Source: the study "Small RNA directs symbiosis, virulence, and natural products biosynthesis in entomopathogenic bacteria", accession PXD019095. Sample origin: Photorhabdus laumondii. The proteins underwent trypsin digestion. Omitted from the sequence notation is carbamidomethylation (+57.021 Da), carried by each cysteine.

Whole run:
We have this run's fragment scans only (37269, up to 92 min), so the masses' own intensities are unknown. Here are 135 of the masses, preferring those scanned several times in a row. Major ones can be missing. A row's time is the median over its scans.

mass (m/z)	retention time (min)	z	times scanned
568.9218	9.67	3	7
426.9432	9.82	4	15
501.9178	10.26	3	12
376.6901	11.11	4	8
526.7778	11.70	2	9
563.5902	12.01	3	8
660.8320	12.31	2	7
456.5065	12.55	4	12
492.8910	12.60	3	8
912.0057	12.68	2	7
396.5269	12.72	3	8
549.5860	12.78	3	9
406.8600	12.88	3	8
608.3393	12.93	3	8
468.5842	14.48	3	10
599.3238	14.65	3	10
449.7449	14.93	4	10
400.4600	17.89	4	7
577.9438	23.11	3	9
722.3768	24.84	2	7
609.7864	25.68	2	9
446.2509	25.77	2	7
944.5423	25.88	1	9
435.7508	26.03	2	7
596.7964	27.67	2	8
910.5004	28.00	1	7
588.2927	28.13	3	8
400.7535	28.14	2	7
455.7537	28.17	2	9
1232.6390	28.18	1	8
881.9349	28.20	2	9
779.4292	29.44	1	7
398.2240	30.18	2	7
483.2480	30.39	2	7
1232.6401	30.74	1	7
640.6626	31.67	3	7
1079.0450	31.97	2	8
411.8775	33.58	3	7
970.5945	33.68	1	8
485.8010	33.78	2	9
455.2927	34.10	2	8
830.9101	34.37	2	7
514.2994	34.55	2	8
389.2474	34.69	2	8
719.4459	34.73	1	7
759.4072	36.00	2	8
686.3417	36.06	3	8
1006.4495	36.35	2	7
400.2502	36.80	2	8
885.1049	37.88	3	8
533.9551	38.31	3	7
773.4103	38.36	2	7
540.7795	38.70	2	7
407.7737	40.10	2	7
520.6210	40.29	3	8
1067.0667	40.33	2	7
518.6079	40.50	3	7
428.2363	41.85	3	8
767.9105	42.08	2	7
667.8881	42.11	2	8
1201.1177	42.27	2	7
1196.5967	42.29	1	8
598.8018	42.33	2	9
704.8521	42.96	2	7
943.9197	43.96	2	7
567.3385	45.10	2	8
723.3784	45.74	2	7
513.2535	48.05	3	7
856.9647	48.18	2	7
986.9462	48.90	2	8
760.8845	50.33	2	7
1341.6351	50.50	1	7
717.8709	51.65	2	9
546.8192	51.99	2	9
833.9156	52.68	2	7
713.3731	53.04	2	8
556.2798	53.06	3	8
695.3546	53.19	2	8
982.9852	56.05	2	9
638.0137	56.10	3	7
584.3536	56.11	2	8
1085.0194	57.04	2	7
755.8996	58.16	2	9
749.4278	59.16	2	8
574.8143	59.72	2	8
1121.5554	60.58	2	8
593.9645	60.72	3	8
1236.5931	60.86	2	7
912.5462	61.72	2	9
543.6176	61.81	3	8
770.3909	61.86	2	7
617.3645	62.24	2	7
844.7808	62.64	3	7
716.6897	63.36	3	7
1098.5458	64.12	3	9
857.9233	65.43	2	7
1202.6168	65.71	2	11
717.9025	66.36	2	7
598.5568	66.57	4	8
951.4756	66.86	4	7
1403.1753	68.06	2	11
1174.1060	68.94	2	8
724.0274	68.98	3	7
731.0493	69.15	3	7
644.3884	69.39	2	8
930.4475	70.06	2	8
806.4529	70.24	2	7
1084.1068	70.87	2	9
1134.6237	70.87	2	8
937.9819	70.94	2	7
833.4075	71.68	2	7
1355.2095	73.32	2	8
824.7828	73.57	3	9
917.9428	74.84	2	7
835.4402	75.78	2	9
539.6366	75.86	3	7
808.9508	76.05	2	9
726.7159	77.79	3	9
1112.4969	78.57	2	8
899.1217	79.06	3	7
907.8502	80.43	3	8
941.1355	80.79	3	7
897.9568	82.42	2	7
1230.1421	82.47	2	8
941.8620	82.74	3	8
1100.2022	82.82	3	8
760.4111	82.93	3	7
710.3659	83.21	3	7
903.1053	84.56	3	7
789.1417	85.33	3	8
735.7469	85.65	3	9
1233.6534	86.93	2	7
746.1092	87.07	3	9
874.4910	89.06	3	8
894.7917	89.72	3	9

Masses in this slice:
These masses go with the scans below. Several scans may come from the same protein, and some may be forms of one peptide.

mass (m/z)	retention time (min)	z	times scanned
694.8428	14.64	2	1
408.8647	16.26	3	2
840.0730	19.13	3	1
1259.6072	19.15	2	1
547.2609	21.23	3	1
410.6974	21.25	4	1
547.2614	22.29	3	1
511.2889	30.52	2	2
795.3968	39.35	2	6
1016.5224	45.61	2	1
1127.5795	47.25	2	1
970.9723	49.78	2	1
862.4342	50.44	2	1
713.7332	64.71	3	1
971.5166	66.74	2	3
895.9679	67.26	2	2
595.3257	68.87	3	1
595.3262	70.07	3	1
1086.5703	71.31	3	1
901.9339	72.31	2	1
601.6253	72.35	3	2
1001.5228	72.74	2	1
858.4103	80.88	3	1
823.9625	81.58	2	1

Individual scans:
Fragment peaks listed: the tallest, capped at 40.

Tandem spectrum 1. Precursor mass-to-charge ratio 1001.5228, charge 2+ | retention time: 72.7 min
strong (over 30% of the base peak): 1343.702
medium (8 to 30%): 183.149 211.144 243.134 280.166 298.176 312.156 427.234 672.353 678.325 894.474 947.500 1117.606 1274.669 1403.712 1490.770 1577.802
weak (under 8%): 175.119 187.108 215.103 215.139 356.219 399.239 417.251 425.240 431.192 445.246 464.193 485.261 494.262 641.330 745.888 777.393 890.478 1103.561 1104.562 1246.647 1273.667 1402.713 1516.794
Sequence: DVPISFPEGLGLVTICER
Posterior probability: 99%
Not ruled out: none found
From: Porphobilinogen deaminase (hemC, Q7MYN1)
Fragment annotation: 1343.702 [y12], 1577.802 [y14], 183.149 [internal-PI-CO], 947.500 [y8], 298.176 [internal-PIS], 280.166 [internal-PIS-H2O], 672.353 [y12^2+], 211.144 [internal-PI], 894.474 [y16^2+], 312.156 [b3], 1490.770 [y13], 678.325 [y5], 1117.606 [y10], 641.330 [b6-H2O], 777.393 [y6], 464.193 [y3], 745.888 [y13^2+], 445.246 [internal-PISF], 215.139 [internal-TI], 175.119 [y1], 187.108 [a2], 494.262 [b5-H2O], 425.240 [b4], 431.192 [internal-FPEG], 1246.647 [y11], 215.103 [b2], 890.478 [y7]
Likely also present: ELLEIEGLDEETIEVLR [z=2] - 243.134 [b2], 356.219 [b3], 485.261 [b4], 1103.561 [y9], 1273.667 [y11], 1402.713 [y12]

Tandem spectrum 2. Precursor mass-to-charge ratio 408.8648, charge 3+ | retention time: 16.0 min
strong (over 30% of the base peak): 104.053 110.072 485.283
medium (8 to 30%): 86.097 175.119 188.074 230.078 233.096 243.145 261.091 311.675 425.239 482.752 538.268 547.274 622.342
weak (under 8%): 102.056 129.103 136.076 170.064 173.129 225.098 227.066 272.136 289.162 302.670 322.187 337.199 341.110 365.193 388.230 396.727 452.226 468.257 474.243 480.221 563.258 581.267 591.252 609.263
Sequence: FREAVNDAM[+15.9949]R
Posterior probability: 60%
Not ruled out: none found
From: Uncharacterized protein (GPY51_21365, A0A6L9JPM7), if the peptide is right
Fragment annotation: 104.053 [imm. M], 175.119 [y1], 452.226 [b8^2+], 102.056 [imm. E]

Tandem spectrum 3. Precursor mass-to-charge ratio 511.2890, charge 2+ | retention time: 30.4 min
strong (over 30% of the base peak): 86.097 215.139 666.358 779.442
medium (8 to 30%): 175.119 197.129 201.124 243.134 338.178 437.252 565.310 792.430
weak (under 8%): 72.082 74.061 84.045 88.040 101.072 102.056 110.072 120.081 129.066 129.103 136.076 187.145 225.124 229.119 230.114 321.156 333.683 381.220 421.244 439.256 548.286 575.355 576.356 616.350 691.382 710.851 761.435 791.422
Sequence: EILTQVYR
Posterior probability: 99%
Not ruled out: none found
From: Porphobilinogen deaminase (hemC, Q7MYN1)
Fragment annotation: 86.097 [imm. L/I], 215.139 [a2], 666.358 [y5], 779.442 [y6], 565.310 [y4], 243.134 [b2], 437.252 [y3], 175.119 [y1], 225.124 [b2-H2O], 230.114 [internal-TQ], 74.061 [imm. T], 102.056 [a1], 439.256 [b4-H2O], 548.286 [y4-NH3], 381.220 [y6-H2O^2+], 101.072 [imm. Q], 333.683 [y5^2+], 136.076 [imm. Y], 84.045 [imm. E-H2O], 72.082 [imm. V], 321.156 [y2-NH3], 761.435 [y6-H2O]

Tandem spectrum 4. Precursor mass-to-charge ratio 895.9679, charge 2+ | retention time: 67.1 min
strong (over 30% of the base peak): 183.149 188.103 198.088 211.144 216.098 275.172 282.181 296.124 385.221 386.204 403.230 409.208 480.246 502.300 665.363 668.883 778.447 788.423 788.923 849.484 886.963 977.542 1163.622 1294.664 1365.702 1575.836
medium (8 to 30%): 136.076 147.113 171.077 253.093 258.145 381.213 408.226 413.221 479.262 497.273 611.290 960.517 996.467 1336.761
Sequence: QSPLAMWQALYVQQK
Posterior probability: 99%
Not ruled out: none found
From: Porphobilinogen deaminase (hemC, Q7MYN1)
Fragment annotation: 1163.622 [y9], 480.246 [b5-NH3], 282.181 [internal-PLA], 409.208 [b4-NH3], 849.484 [y7], 665.363 [y5], 1294.664 [y10], 977.542 [y8], 502.300 [y4], 1365.702 [y11], 385.221 [y3-H2O], 403.230 [y3], 386.204 [y3-NH3], 778.447 [y6], 183.149 [internal-PL-CO], 296.124 [b3-NH3], 216.098 [b2], 211.144 [internal-PL], 788.923 [y13^2+ iso1], 886.963 [precursor-H2O^2+], 198.088 [b2-H2O], 788.423 [y13^2+], 188.103 [a2], 1575.836 [y13], 275.172 [y2], 960.517 [y8-NH3], 258.145 [y2-NH3], 479.262 [b5-H2O], 497.273 [b5], 413.221 [internal-PLAM], 611.290 [b6-NH3], 408.226 [b4-H2O], 136.076 [imm. Y], 996.467 [b9-NH3], 147.113 [y1]

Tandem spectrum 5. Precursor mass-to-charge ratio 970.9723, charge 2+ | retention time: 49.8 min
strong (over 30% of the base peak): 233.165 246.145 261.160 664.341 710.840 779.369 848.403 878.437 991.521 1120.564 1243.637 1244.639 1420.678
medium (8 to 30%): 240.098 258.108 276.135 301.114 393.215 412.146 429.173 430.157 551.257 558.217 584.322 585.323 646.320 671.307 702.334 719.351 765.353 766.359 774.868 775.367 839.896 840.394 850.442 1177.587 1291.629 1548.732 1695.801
Sequence: FDFHTASKEERAEFAR
Posterior probability: 60%
Not ruled out: none found
From: Uncharacterized protein (GPY51_21365, A0A6L9JPM7), if the peptide is right
Fragment annotation: 878.437 [y7], 848.403 [b14^2+], 1548.732 [b13], 766.359 [y13^2+], 775.367 [b13^2+ iso1], 774.868 [b13^2+], 840.394 [y14^2+ iso1], 1695.801 [b14], 839.896 [y14^2+], 393.215 [y3]

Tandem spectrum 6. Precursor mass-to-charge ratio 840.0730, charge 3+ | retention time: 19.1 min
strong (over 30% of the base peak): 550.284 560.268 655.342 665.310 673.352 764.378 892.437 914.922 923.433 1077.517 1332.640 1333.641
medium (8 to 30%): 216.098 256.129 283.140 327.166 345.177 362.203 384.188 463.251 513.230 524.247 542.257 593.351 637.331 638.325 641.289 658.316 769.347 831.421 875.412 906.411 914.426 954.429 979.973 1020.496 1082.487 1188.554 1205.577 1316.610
Sequence: ATTASQIPANTEQQGQQVDSTSQK
Posterior probability: 99%
Not ruled out: none found
From: LPS-assembly lipoprotein LptM (GPY51_09840, A0A6L9JK48)
Fragment annotation: 923.433 [y17^2+], 1077.517 [y10], 665.310 [y6], 914.922 [y17-NH3^2+], 673.352 [b7], 1333.641 [y12], 764.378 [y7], 550.284 [y5], 892.437 [y8], 655.342 [b7-H2O], 560.268 [b6], 542.257 [b6-H2O], 1205.577 [y11], 641.289 [internal-PANTEQ], 256.129 [b3-H2O], 362.203 [y3], 327.166 [b4-H2O], 513.230 [internal-PANTE], 283.140 [internal-PAN], 1188.554 [y11-NH3], 216.098 [internal-SQ], 914.426 [y17-H2O^2+], 658.316 [y12-H2O^2+], 1316.610 [y12-NH3], 463.251 [y4], 345.177 [b4], 875.412 [y8-NH3], 1020.496 [y9], 384.188 [internal-PANT], 979.973 [y18^2+]

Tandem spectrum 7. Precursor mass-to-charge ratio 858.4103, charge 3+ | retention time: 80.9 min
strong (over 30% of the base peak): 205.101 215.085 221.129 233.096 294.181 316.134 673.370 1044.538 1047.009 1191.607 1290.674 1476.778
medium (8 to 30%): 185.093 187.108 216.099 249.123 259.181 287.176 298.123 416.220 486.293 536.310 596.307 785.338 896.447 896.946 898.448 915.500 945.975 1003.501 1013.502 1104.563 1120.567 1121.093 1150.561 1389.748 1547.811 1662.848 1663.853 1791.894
Sequence: MTTFSDVEDASVVFEELHEIFK
Posterior probability: 99%
Not ruled out: none found
From: Tetratricopeptide repeat protein (GPY51_12700, A0A6L9JPH5)
Fragment annotation: 1191.607 [y9], 1290.674 [y10], 316.134 [b3-H2O], 221.129 [internal-TF-CO], 205.101 [a2], 1047.009 [y18^2+], 233.096 [b2], 215.085 [b2-H2O], 1476.778 [y12], 1044.538 [y8], 294.181 [y2], 673.370 [y5], 915.500 [y7], 896.946 [y15^2+ iso1], 1389.748 [y11], 249.123 [internal-TF], 896.447 [y15^2+], 536.310 [y4], 1663.853 [y14 iso1], 596.307 [y9^2+], 1791.894 [y15], 1003.501 [y17^2+], 1662.848 [y14], 945.975 [y16^2+], 187.108 [internal-SV], 1547.811 [y13]

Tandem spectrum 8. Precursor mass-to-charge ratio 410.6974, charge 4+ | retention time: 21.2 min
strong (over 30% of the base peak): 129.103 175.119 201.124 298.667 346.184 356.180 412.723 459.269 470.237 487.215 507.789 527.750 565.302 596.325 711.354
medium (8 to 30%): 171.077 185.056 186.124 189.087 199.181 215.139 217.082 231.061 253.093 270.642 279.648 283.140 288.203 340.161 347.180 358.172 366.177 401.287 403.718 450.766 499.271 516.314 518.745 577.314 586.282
Sequence: WIEQHMNPDLSNR
Posterior probability: 60%
Not ruled out: MRAGEFDEGKACLR, 10%
From: Macrodomain Ter protein (matP, Q7N603), if the peptide is right
Fragment annotation under the best match: 175.119 [y1], 518.745 [b8^2+], 586.282 [y5-H2O], 358.172 [y3-H2O]

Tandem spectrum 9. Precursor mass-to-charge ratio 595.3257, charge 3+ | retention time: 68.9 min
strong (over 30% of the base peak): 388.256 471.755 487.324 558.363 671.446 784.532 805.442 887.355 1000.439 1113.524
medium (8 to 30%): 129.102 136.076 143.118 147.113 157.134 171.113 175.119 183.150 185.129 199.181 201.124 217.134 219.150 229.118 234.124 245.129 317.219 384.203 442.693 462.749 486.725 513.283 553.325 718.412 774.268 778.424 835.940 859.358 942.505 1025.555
Sequence: LDN[+0.9840]GHYDAIILAVAGLK
Posterior probability: 90%
Not ruled out: none found
From: Porphobilinogen deaminase (hemC, Q7MYN1)
Fragment annotation: 671.446 [y7], 558.363 [y6], 1000.439 [b9], 887.355 [b8], 784.532 [y8], 487.324 [y5], 388.256 [y4], 1113.524 [b10], 317.219 [y3], 147.113 [y1], 171.113 [internal-AV], 143.118 [internal-AV-CO], 129.102 [y1-H2O], 201.124 [a2], 136.076 [imm. Y], 778.424 [y15^2+], 859.358 [a8], 229.118 [b2], 157.134 [internal-AI-CO], 185.129 [internal-AI], 835.940 [y16^2+]

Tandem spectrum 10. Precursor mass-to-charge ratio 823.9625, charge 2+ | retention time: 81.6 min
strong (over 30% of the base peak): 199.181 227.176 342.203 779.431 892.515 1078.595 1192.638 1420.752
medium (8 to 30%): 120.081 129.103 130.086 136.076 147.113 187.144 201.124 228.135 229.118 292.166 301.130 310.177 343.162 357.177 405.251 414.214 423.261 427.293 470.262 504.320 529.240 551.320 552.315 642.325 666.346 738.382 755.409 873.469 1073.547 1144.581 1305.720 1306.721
Sequence: ILDINWLLDQIYK
Posterior probability: 99%
Not ruled out: none found
From: Tetratricopeptide repeat protein (GPY51_12700, A0A6L9JPH5)
Fragment annotation: 342.203 [b3], 199.181 [a2], 892.515 [y7], 1192.638 [y9], 227.176 [b2], 779.431 [y6], 1420.752 [y11], 1078.595 [y8], 405.251 [y3-H2O], 666.346 [y5], 551.320 [y4], 201.124 [internal-LD-CO], 310.177 [y2], 147.113 [y1], 292.166 [y2-H2O], 414.214 [internal-INW], 136.076 [imm. Y], 229.118 [internal-LD], 343.162 [internal-DIN], 357.177 [internal-LDQ], 129.103 [y1-H2O], 755.409 [b6], 552.315 [y4 iso1], 228.135 [internal-IN], 1306.721 [y10 iso1], 529.240 [internal-DINW], 738.382 [b6-NH3], 301.130 [internal-NW], 1305.720 [y10], 470.262 [internal-LLDQ], 130.086 [y1-NH3], 423.261 [y3]

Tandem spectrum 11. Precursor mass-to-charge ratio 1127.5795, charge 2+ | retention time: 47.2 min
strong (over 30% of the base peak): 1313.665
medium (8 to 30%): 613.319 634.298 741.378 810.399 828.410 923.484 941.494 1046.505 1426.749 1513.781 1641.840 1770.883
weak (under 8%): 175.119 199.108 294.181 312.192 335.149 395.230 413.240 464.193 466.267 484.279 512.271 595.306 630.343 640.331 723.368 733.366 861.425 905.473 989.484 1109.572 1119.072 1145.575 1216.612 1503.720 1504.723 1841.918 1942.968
Sequence: TPLTAEQSLPAVGQGAVGIECR
Posterior probability: 99%
Not ruled out: none found
From: Porphobilinogen deaminase (hemC, Q7MYN1)
Fragment annotation: 1313.665 [y13], 1046.505 [y10], 1513.781 [y15], 923.484 [b9-H2O], 1426.749 [y14], 634.298 [y5], 613.319 [b6], 941.494 [b9], 810.399 [b8-H2O], 1641.840 [y16], 741.378 [b7], 828.410 [b8], 1770.883 [y17], 861.425 [y8], 1145.575 [y11], 466.267 [b5-H2O], 413.240 [b4], 464.193 [y3], 312.192 [b3], 1841.918 [y18], 335.149 [y2], 484.279 [b5], 640.331 [internal-PLTAEQ], 512.271 [internal-PLTAE], 733.366 [y6], 1119.072 [precursor-NH3^2+], 294.181 [b3-H2O], 595.306 [b6-H2O], 1216.612 [y12], 1942.968 [y19], 723.368 [b7-H2O], 175.119 [y1], 395.230 [b4-H2O], 199.108 [b2], 989.484 [y9]

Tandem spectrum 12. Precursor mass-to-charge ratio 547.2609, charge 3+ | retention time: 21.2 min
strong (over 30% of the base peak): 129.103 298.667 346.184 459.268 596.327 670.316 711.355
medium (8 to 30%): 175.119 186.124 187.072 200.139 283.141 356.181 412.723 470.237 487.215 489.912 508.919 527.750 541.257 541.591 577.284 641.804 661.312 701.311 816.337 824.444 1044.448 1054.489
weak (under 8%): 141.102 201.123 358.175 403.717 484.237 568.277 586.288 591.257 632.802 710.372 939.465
Sequence: WIEQHMNPDLSNR
Posterior probability: 60%
Not ruled out: none found
From: Macrodomain Ter protein (matP, Q7N603), if the peptide is right
Fragment annotation: 541.591 [precursor-NH3^3+], 175.119 [y1], 541.257 [precursor-H2O^3+], 632.802 [b10^2+], 358.175 [y3-H2O], 586.288 [y5-H2O]

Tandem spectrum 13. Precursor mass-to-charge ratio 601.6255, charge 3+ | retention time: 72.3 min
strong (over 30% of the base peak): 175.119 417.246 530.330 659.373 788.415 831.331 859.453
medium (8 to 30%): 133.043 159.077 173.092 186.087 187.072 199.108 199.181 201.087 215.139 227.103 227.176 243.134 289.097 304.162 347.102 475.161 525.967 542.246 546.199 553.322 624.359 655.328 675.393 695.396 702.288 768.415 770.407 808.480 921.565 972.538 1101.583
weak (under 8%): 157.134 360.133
Sequence: DACQAGVELAEELLER
Posterior probability: 99%
Not ruled out: none found
From: Porphobilinogen deaminase (hemC, Q7MYN1)
Fragment annotation: 788.415 [y6], 859.453 [y7], 659.373 [y5], 417.246 [y3], 530.330 [y4], 175.119 [y1], 831.331 [b8], 304.162 [y2], 972.538 [y8], 702.288 [b7], 133.043 [imm. C(cam)], 546.199 [b5], 201.087 [internal-AE], 289.097 [internal-CQ], 159.077 [a2], 1101.583 [y9], 347.102 [b3], 770.407 [y6-H2O], 187.072 [b2], 215.139 [internal-EL-CO], 243.134 [internal-EL], 173.092 [internal-AE-CO], 475.161 [b4], 360.133 [internal-ACQ]
Likely also present: LLPELSDIIIAAHQLR [z=3] - 227.176 [b2], 553.322 [y4], 624.359 [y5], 695.396 [y6], 768.415 [b7], 808.480 [y7], 921.565 [y8]

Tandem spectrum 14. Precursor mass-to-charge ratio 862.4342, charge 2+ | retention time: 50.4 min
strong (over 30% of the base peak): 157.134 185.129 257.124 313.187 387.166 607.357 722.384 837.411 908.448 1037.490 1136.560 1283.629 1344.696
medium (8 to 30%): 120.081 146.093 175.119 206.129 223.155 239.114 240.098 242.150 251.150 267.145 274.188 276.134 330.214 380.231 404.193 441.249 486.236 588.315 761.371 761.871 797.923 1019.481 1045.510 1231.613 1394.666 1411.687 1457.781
Sequence: none found

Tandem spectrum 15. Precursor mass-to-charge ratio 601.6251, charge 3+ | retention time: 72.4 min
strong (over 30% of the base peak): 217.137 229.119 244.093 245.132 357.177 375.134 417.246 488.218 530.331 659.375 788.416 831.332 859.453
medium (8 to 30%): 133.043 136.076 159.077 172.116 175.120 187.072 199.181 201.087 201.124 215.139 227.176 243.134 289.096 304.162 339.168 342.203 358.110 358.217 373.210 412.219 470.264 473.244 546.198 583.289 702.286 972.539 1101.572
The same precursor as scan 13 and at about the same time. Recurring here: that scan's y2, y3, y4, y5, y6, y7, y8 and y9.
Sequence: DACQAGVELAEELLER
Posterior probability: 99%
Not ruled out: none found
From: Porphobilinogen deaminase (hemC, Q7MYN1)
Fragment annotation: 357.177 [internal-AGVE], 788.416 [y6], 859.453 [y7], 659.375 [y5], 530.331 [y4], 417.246 [y3], 831.332 [b8], 175.120 [y1], 972.539 [y8], 304.162 [y2], 702.286 [b7], 546.198 [b5], 133.043 [imm. C(cam)], 159.077 [a2], 342.203 [internal-VEL], 1101.572 [y9], 187.072 [b2]

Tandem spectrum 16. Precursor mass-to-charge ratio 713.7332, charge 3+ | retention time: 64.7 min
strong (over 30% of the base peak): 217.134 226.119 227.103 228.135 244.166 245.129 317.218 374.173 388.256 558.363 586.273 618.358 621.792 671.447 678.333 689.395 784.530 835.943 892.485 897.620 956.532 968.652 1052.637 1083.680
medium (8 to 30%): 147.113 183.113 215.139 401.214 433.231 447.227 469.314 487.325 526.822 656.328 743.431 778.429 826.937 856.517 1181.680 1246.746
Relative to scan 9, the neutral mass is about 355.22 Da heavier. Shared peaks include scan 9's y3, y4, y5, y6, y7, y8, y15^2+ and y16^2+.
Sequence: LNKLDN[+0.9840]GHYDAIILAVAGLK
Posterior probability: 95%
Not ruled out: none found
From: Porphobilinogen deaminase (hemC, Q7MYN1)
Fragment annotation: 784.530 [y8], 671.447 [y7], 621.792 [b11^2+], 892.485 [y17^2+], 244.166 [y5^2+], 558.363 [y6], 1083.680 [y11], 388.256 [y4], 835.943 [y16^2+], 228.135 [b2], 586.273 [b10^2+], 678.333 [b12^2+], 968.652 [y10], 956.532 [y18^2+], 317.218 [y3], 897.620 [y9], 147.113 [y1], 778.429 [y15^2+], 1246.746 [y12], 487.325 [y5], 469.314 [b4], 447.227 [b8^2+], 826.937 [b15^2+]

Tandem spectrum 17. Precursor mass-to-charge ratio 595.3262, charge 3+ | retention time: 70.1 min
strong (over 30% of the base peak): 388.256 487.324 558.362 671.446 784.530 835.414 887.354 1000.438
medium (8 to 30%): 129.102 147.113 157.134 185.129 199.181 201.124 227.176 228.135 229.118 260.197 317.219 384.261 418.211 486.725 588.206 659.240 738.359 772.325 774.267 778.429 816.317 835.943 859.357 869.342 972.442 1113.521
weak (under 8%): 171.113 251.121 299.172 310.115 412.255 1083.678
The same precursor as scan 9. The peaks in common include scan 9's y3, y4, y5, y6, y7, y8, y15^2+ and y16^2+.
Sequence: LDN[+0.9840]GHYDAIILAVAGLK
Posterior probability: 95%
Not ruled out: none found
From: Porphobilinogen deaminase (hemC, Q7MYN1)
Fragment annotation: 671.446 [y7], 558.362 [y6], 1000.438 [b9], 887.354 [b8], 784.530 [y8], 388.256 [y4], 487.324 [y5], 1113.521 [b10], 317.219 [y3], 199.181 [internal-II-CO], 147.113 [y1], 778.429 [y15^2+], 972.442 [a9], 201.124 [a2], 859.357 [a8], 229.118 [b2], 835.943 [y16^2+], 227.176 [internal-II], 129.102 [y1-H2O], 816.317 [b7], 260.197 [y2], 185.129 [internal-AI], 157.134 [internal-AI-CO], 869.342 [b8-H2O], 228.135 [internal-VAG], 310.115 [internal-N[+0.9840]GH], 171.113 [internal-AV], 299.172 [internal-AVAG], 1083.678 [y11]

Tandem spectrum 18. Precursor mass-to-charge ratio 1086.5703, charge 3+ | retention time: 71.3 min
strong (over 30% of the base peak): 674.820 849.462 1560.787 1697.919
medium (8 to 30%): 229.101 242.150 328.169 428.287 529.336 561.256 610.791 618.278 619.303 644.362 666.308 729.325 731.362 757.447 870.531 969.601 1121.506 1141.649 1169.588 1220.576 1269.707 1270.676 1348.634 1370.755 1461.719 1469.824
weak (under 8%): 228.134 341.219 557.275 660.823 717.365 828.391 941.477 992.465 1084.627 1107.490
Sequence: LQQCHPDLEVQLVPMVTQGDVILDTPLAK
Posterior probability: 99%
Not ruled out: none found
From: Porphobilinogen deaminase (hemC, Q7MYN1)
Fragment annotation: 1697.919 [y16], 1560.787 [b13], 674.820 [b11^2+], 849.462 [y16^2+], 1141.649 [y11], 1370.755 [y13], 731.362 [b12^2+], 1220.576 [b10], 1461.719 [b12], 610.791 [b10^2+], 1348.634 [b11], 1121.506 [b9], 229.101 [internal-PM], 428.287 [y4], 529.336 [y5], 757.447 [y7], 870.531 [y8], 328.169 [internal-VPM], 561.256 [b9^2+], 1469.824 [y14], 242.150 [b2], 1269.707 [y12], 666.308 [b11-NH3^2+], 969.601 [y9], 644.362 [y6], 228.134 [internal-VQ], 557.275 [internal-PMVTQ], 992.465 [b8], 341.219 [internal-VQL], 1084.627 [y10]

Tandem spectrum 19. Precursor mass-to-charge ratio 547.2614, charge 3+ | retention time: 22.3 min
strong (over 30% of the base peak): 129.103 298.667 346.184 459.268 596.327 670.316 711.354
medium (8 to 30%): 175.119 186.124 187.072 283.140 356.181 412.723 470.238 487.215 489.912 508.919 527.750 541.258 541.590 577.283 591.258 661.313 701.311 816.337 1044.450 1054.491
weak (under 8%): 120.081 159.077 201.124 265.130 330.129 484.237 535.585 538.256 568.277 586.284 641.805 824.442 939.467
Sequence: WIEQHMNPDLSNR
Posterior probability: 60%
Not ruled out: none found
From: Macrodomain Ter protein (matP, Q7N603), if the peptide is right
Fragment annotation: 541.590 [precursor-NH3^3+], 541.258 [precursor-H2O^3+], 175.119 [y1], 586.284 [y5-H2O]

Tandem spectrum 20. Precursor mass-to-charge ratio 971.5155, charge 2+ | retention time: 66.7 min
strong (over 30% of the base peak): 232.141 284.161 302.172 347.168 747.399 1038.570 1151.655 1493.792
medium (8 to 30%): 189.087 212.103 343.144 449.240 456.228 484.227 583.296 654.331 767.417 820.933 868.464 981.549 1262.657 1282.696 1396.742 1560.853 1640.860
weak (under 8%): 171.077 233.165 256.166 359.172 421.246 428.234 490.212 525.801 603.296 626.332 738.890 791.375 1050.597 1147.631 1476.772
Sequence: no confident match

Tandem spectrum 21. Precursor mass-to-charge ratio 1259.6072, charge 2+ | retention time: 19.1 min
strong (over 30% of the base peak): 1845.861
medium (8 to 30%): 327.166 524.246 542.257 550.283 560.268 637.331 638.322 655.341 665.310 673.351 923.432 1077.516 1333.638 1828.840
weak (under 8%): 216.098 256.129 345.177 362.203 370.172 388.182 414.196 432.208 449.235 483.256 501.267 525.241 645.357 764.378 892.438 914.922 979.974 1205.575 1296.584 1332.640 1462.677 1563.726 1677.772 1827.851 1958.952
Same neutral mass as scan 6, at another charge and at about the same time. Shared peaks include that scan's y6, y7, y8, y10, y11, y12, y17^2+ and y18^2+.
Sequence: ATTASQIPANTEQQGQQVDSTSQK
Posterior probability: 99%
Not ruled out: none found
From: LPS-assembly lipoprotein LptM (GPY51_09840, A0A6L9JK48)
Fragment annotation: 1845.861 [y17], 673.351 [b7], 560.268 [b6], 655.341 [b7-H2O], 542.257 [b6-H2O], 923.432 [y17^2+], 1828.840 [y17-NH3], 1077.516 [y10], 665.310 [y6], 1333.638 [y12], 550.283 [y5], 327.166 [b4-H2O], 345.177 [b4], 1563.726 [y14], 892.438 [y8], 764.378 [y7], 1958.952 [y18], 1827.851 [y17-H2O], 362.203 [y3], 256.129 [b3-H2O], 1677.772 [y15], 1205.575 [y11], 216.098 [internal-SQ], 1462.677 [y13], 432.208 [b5], 914.922 [y17-NH3^2+], 645.357 [a7], 414.196 [b5-H2O], 979.974 [y18^2+], 388.182 [internal-TASQ]

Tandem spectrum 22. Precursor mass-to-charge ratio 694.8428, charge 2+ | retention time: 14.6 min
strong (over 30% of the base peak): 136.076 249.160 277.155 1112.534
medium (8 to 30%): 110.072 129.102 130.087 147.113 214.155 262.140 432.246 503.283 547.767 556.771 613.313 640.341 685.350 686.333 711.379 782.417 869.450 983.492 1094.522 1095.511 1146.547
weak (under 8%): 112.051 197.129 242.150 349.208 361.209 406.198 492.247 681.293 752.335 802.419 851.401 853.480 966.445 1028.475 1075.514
Sequence: YIENSAAHAAVDK
Posterior probability: 99%
Not ruled out: none found
From: Macrodomain Ter protein (matP, Q7N603)
Fragment annotation: 249.160 [a2], 1112.534 [y11], 136.076 [imm. Y], 277.155 [b2], 129.102 [y1-H2O], 983.492 [y10], 556.771 [y11^2+], 262.140 [y2], 147.113 [y1], 869.450 [y9], 782.417 [y8], 711.379 [y7], 686.333 [precursor-NH3^2+], 640.341 [y6], 547.767 [y11-H2O^2+], 613.313 [y12^2+], 503.283 [y5], 1095.511 [y11-NH3], 1094.522 [y11-H2O], 432.246 [y4], 130.087 [y1-NH3], 110.072 [imm. H], 406.198 [b3], 361.209 [y3], 492.247 [y10^2+], 1028.475 [b10], 242.150 [internal-AAV]

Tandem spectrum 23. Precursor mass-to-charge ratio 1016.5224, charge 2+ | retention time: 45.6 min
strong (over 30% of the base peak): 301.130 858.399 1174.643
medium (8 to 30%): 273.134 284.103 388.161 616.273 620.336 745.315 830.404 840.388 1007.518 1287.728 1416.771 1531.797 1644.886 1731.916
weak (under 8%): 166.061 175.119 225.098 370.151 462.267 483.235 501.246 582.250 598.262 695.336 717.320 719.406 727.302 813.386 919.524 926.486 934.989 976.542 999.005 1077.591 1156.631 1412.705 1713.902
Sequence: YHSLDELPTGSIVGTSSLR
Posterior probability: 99%
Not ruled out: none found
From: Porphobilinogen deaminase (hemC, Q7MYN1)
Fragment annotation: 1174.643 [y12], 301.130 [b2], 858.399 [b7], 1731.916 [y17], 745.315 [b6], 388.161 [b3], 1287.728 [y13], 1531.797 [y15], 616.273 [b5], 830.404 [a7], 1416.771 [y14], 1007.518 [precursor-H2O^2+], 620.336 [y6], 273.134 [a2], 840.388 [b7-H2O], 1644.886 [y16], 934.989 [y18^2+], 483.235 [b4-H2O], 727.302 [b6-H2O], 370.151 [b3-H2O], 719.406 [y7], 976.542 [y10], 175.119 [y1], 1077.591 [y11], 501.246 [b4], 598.262 [b5-H2O], 1713.902 [y17-H2O], 462.267 [y4], 717.320 [a6], 1156.631 [y12-H2O], 225.098 [internal-HS], 919.524 [y9], 1412.705 [b13]

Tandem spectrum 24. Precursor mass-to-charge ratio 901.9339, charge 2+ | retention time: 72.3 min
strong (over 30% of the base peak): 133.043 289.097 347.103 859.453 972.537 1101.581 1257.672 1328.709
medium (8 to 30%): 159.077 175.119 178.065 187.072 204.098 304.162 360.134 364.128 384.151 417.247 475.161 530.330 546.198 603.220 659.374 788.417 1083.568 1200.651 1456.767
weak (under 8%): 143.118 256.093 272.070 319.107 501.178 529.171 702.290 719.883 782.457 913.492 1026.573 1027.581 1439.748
The same neutral mass as scan 15, at another charge and at about the same time. The peaks in common include scan 15's y2, y3, y4, y5, y6, y7, y8 and y9.
Sequence: DACQAGVELAEELLER
Posterior probability: 99%
Not ruled out: none found
From: Porphobilinogen deaminase (hemC, Q7MYN1)
Fragment annotation: 1257.672 [y11], 1101.581 [y9], 1328.709 [y12], 289.097 [internal-CQ], 133.043 [imm. C(cam)], 859.453 [y7], 972.537 [y8], 347.103 [b3], 546.198 [b5], 1200.651 [y10], 788.417 [y6], 175.119 [y1], 187.072 [b2], 475.161 [b4], 659.374 [y5], 1456.767 [y13], 360.134 [internal-ACQ], 530.330 [y4], 304.162 [y2], 603.220 [b6], 417.247 [y3], 159.077 [a2], 1083.568 [y9-H2O], 1439.748 [y13-NH3], 702.290 [b7], 529.171 [b5-NH3], 719.883 [y13-H2O^2+], 319.107 [a3]

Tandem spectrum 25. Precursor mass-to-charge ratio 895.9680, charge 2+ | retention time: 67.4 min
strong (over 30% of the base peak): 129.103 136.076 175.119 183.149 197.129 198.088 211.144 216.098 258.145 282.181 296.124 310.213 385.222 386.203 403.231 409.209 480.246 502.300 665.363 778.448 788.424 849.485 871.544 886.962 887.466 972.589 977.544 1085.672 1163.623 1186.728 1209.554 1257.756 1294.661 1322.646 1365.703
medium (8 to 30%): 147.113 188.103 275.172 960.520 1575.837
The same precursor as scan 4 and at about the same time. Recurring here: that scan's y6, y7, y8, y9, y10, y11, y13 and y13^2+.
Sequence: QSPLAMWQALYVQQK
Posterior probability: 99%
Not ruled out: none found
From: Porphobilinogen deaminase (hemC, Q7MYN1)
Fragment annotation: 1163.623 [y9], 480.246 [b5-NH3], 282.181 [internal-PLA], 849.485 [y7], 409.209 [b4-NH3], 665.363 [y5], 1294.661 [y10], 977.544 [y8], 502.300 [y4], 136.076 [imm. Y], 1365.703 [y11], 183.149 [internal-PL-CO], 216.098 [b2], 211.144 [internal-PL], 385.222 [y3-H2O], 887.466 [precursor-H2O^2+ iso1], 778.448 [y6], 403.231 [y3], 198.088 [b2-H2O], 296.124 [b3-NH3], 386.203 [y3-NH3], 788.424 [y13^2+], 129.103 [y1-H2O], 886.962 [precursor-H2O^2+], 258.145 [y2-NH3], 188.103 [a2], 1575.837 [y13], 147.113 [y1], 960.520 [y8-NH3], 275.172 [y2]

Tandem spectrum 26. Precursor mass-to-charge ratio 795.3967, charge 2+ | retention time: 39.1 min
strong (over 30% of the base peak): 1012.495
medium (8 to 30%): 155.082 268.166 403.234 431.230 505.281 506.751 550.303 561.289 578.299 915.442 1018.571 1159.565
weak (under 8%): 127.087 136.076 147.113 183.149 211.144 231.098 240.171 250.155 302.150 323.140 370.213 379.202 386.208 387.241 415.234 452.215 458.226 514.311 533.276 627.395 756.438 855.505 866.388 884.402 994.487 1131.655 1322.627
Sequence: GPLYFPPEQPSTEK
Posterior probability: 99%
Not ruled out: none found
From: LPS-assembly lipoprotein LptM (GPY51_09840, A0A6L9JK48)
Fragment annotation: 1012.495 [y9], 1159.565 [y10], 268.166 [b3], 155.082 [b2], 550.303 [a5], 403.234 [a4], 561.289 [y5], 506.751 [y9^2+], 915.442 [y8], 431.230 [b4], 578.299 [b5], 127.087 [a2], 240.171 [a3], 1322.627 [y11], 183.149 [internal-PL-CO], 452.215 [internal-PPEQ], 231.098 [internal-TE], 136.076 [imm. Y], 994.487 [y9-H2O], 211.144 [internal-PL], 250.155 [b3-H2O], 458.226 [y8^2+], 147.113 [y1]

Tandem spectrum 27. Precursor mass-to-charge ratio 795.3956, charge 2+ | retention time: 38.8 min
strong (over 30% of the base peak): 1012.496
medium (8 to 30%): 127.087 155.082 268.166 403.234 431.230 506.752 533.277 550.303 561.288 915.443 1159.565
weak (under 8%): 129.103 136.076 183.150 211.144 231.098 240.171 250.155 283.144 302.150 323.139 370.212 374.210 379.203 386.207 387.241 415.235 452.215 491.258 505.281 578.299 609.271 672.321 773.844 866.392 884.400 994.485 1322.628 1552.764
The same precursor as scan 26 and at about the same time. Shared peaks include that scan's b4, b5, y5, y8, y9, y9^2+, y10 and y11.
Sequence: GPLYFPPEQPSTEK
Posterior probability: 90%
Not ruled out: none found
From: LPS-assembly lipoprotein LptM (GPY51_09840, A0A6L9JK48)
Fragment annotation: 1012.496 [y9], 1159.565 [y10], 268.166 [b3], 155.082 [b2], 550.303 [a5], 403.234 [a4], 561.288 [y5], 915.443 [y8], 506.752 [y9^2+], 127.087 [a2], 431.230 [b4], 578.299 [b5], 240.171 [a3], 1322.628 [y11], 183.150 [internal-PL-CO], 452.215 [internal-PPEQ], 994.485 [y9-H2O], 136.076 [imm. Y], 250.155 [b3-H2O], 211.144 [internal-PL], 231.098 [internal-TE], 129.103 [y1-H2O], 672.321 [y6-NH3], 374.210 [internal-PLY]

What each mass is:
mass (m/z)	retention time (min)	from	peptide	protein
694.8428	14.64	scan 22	YIENSAAHAAVDK	matP
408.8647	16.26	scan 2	FREAVNDAM[+15.9949]R (uncertain)	Uncharacterized protein (A0A6L9JPM7), if the peptide is right
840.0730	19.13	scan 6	ATTASQIPANTEQQGQQVDSTSQK	LPS-assembly lipoprotein LptM (A0A6L9JK48)
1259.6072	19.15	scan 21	ATTASQIPANTEQQGQQVDSTSQK	LPS-assembly lipoprotein LptM (A0A6L9JK48)
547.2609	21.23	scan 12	WIEQHMNPDLSNR (uncertain)	matP, if the peptide is right
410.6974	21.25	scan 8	WIEQHMNPDLSNR (uncertain)	matP, if the peptide is right
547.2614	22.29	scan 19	WIEQHMNPDLSNR (uncertain)	matP, if the peptide is right
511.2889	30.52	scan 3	EILTQVYR	hemC
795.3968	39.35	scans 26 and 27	GPLYFPPEQPSTEK	LPS-assembly lipoprotein LptM (A0A6L9JK48)
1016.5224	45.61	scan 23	YHSLDELPTGSIVGTSSLR	hemC
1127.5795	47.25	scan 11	TPLTAEQSLPAVGQGAVGIECR	hemC
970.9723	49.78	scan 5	FDFHTASKEERAEFAR (uncertain)	Uncharacterized protein (A0A6L9JPM7), if the peptide is right
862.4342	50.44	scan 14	unlabelled	-
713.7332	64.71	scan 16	LNKLDN[+0.9840]GHYDAIILAVAGLK	hemC
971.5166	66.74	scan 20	unlabelled	-
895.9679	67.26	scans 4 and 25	QSPLAMWQALYVQQK	hemC
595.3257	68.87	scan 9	LDN[+0.9840]GHYDAIILAVAGLK	hemC
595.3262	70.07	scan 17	LDN[+0.9840]GHYDAIILAVAGLK	hemC
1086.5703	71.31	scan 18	LQQCHPDLEVQLVPMVTQGDVILDTPLAK	hemC
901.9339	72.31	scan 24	DACQAGVELAEELLER	hemC
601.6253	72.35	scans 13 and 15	DACQAGVELAEELLER	hemC
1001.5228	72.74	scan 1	DVPISFPEGLGLVTICER	hemC
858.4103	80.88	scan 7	MTTFSDVEDASVVFEELHEIFK	Tetratricopeptide repeat protein (A0A6L9JPH5)
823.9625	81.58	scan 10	ILDINWLLDQIYK	Tetratricopeptide repeat protein (A0A6L9JPH5)

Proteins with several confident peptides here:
- Scans 1, 3, 4, 9, 11, 13, 15, 16, 17, 18, 23, 24 and 25: 9 peptides of Porphobilinogen deaminase (hemC, Q7MYN1). These scans cover residues 12-55, 84-101, 113-131, 156-175, 185-206, 282-297 and 301-308 of its 313 residues.
- Scans 6, 21, 26 and 27: 2 peptides of LPS-assembly lipoprotein LptM (GPY51_09840, A0A6L9JK48). These scans cover residues 24-61 of its 61 residues.
- Scans 7 and 10: 2 peptides of Tetratricopeptide repeat protein (GPY51_12700, A0A6L9JPH5). These scans cover residues 173-185 and 382-403 of its 1083 residues.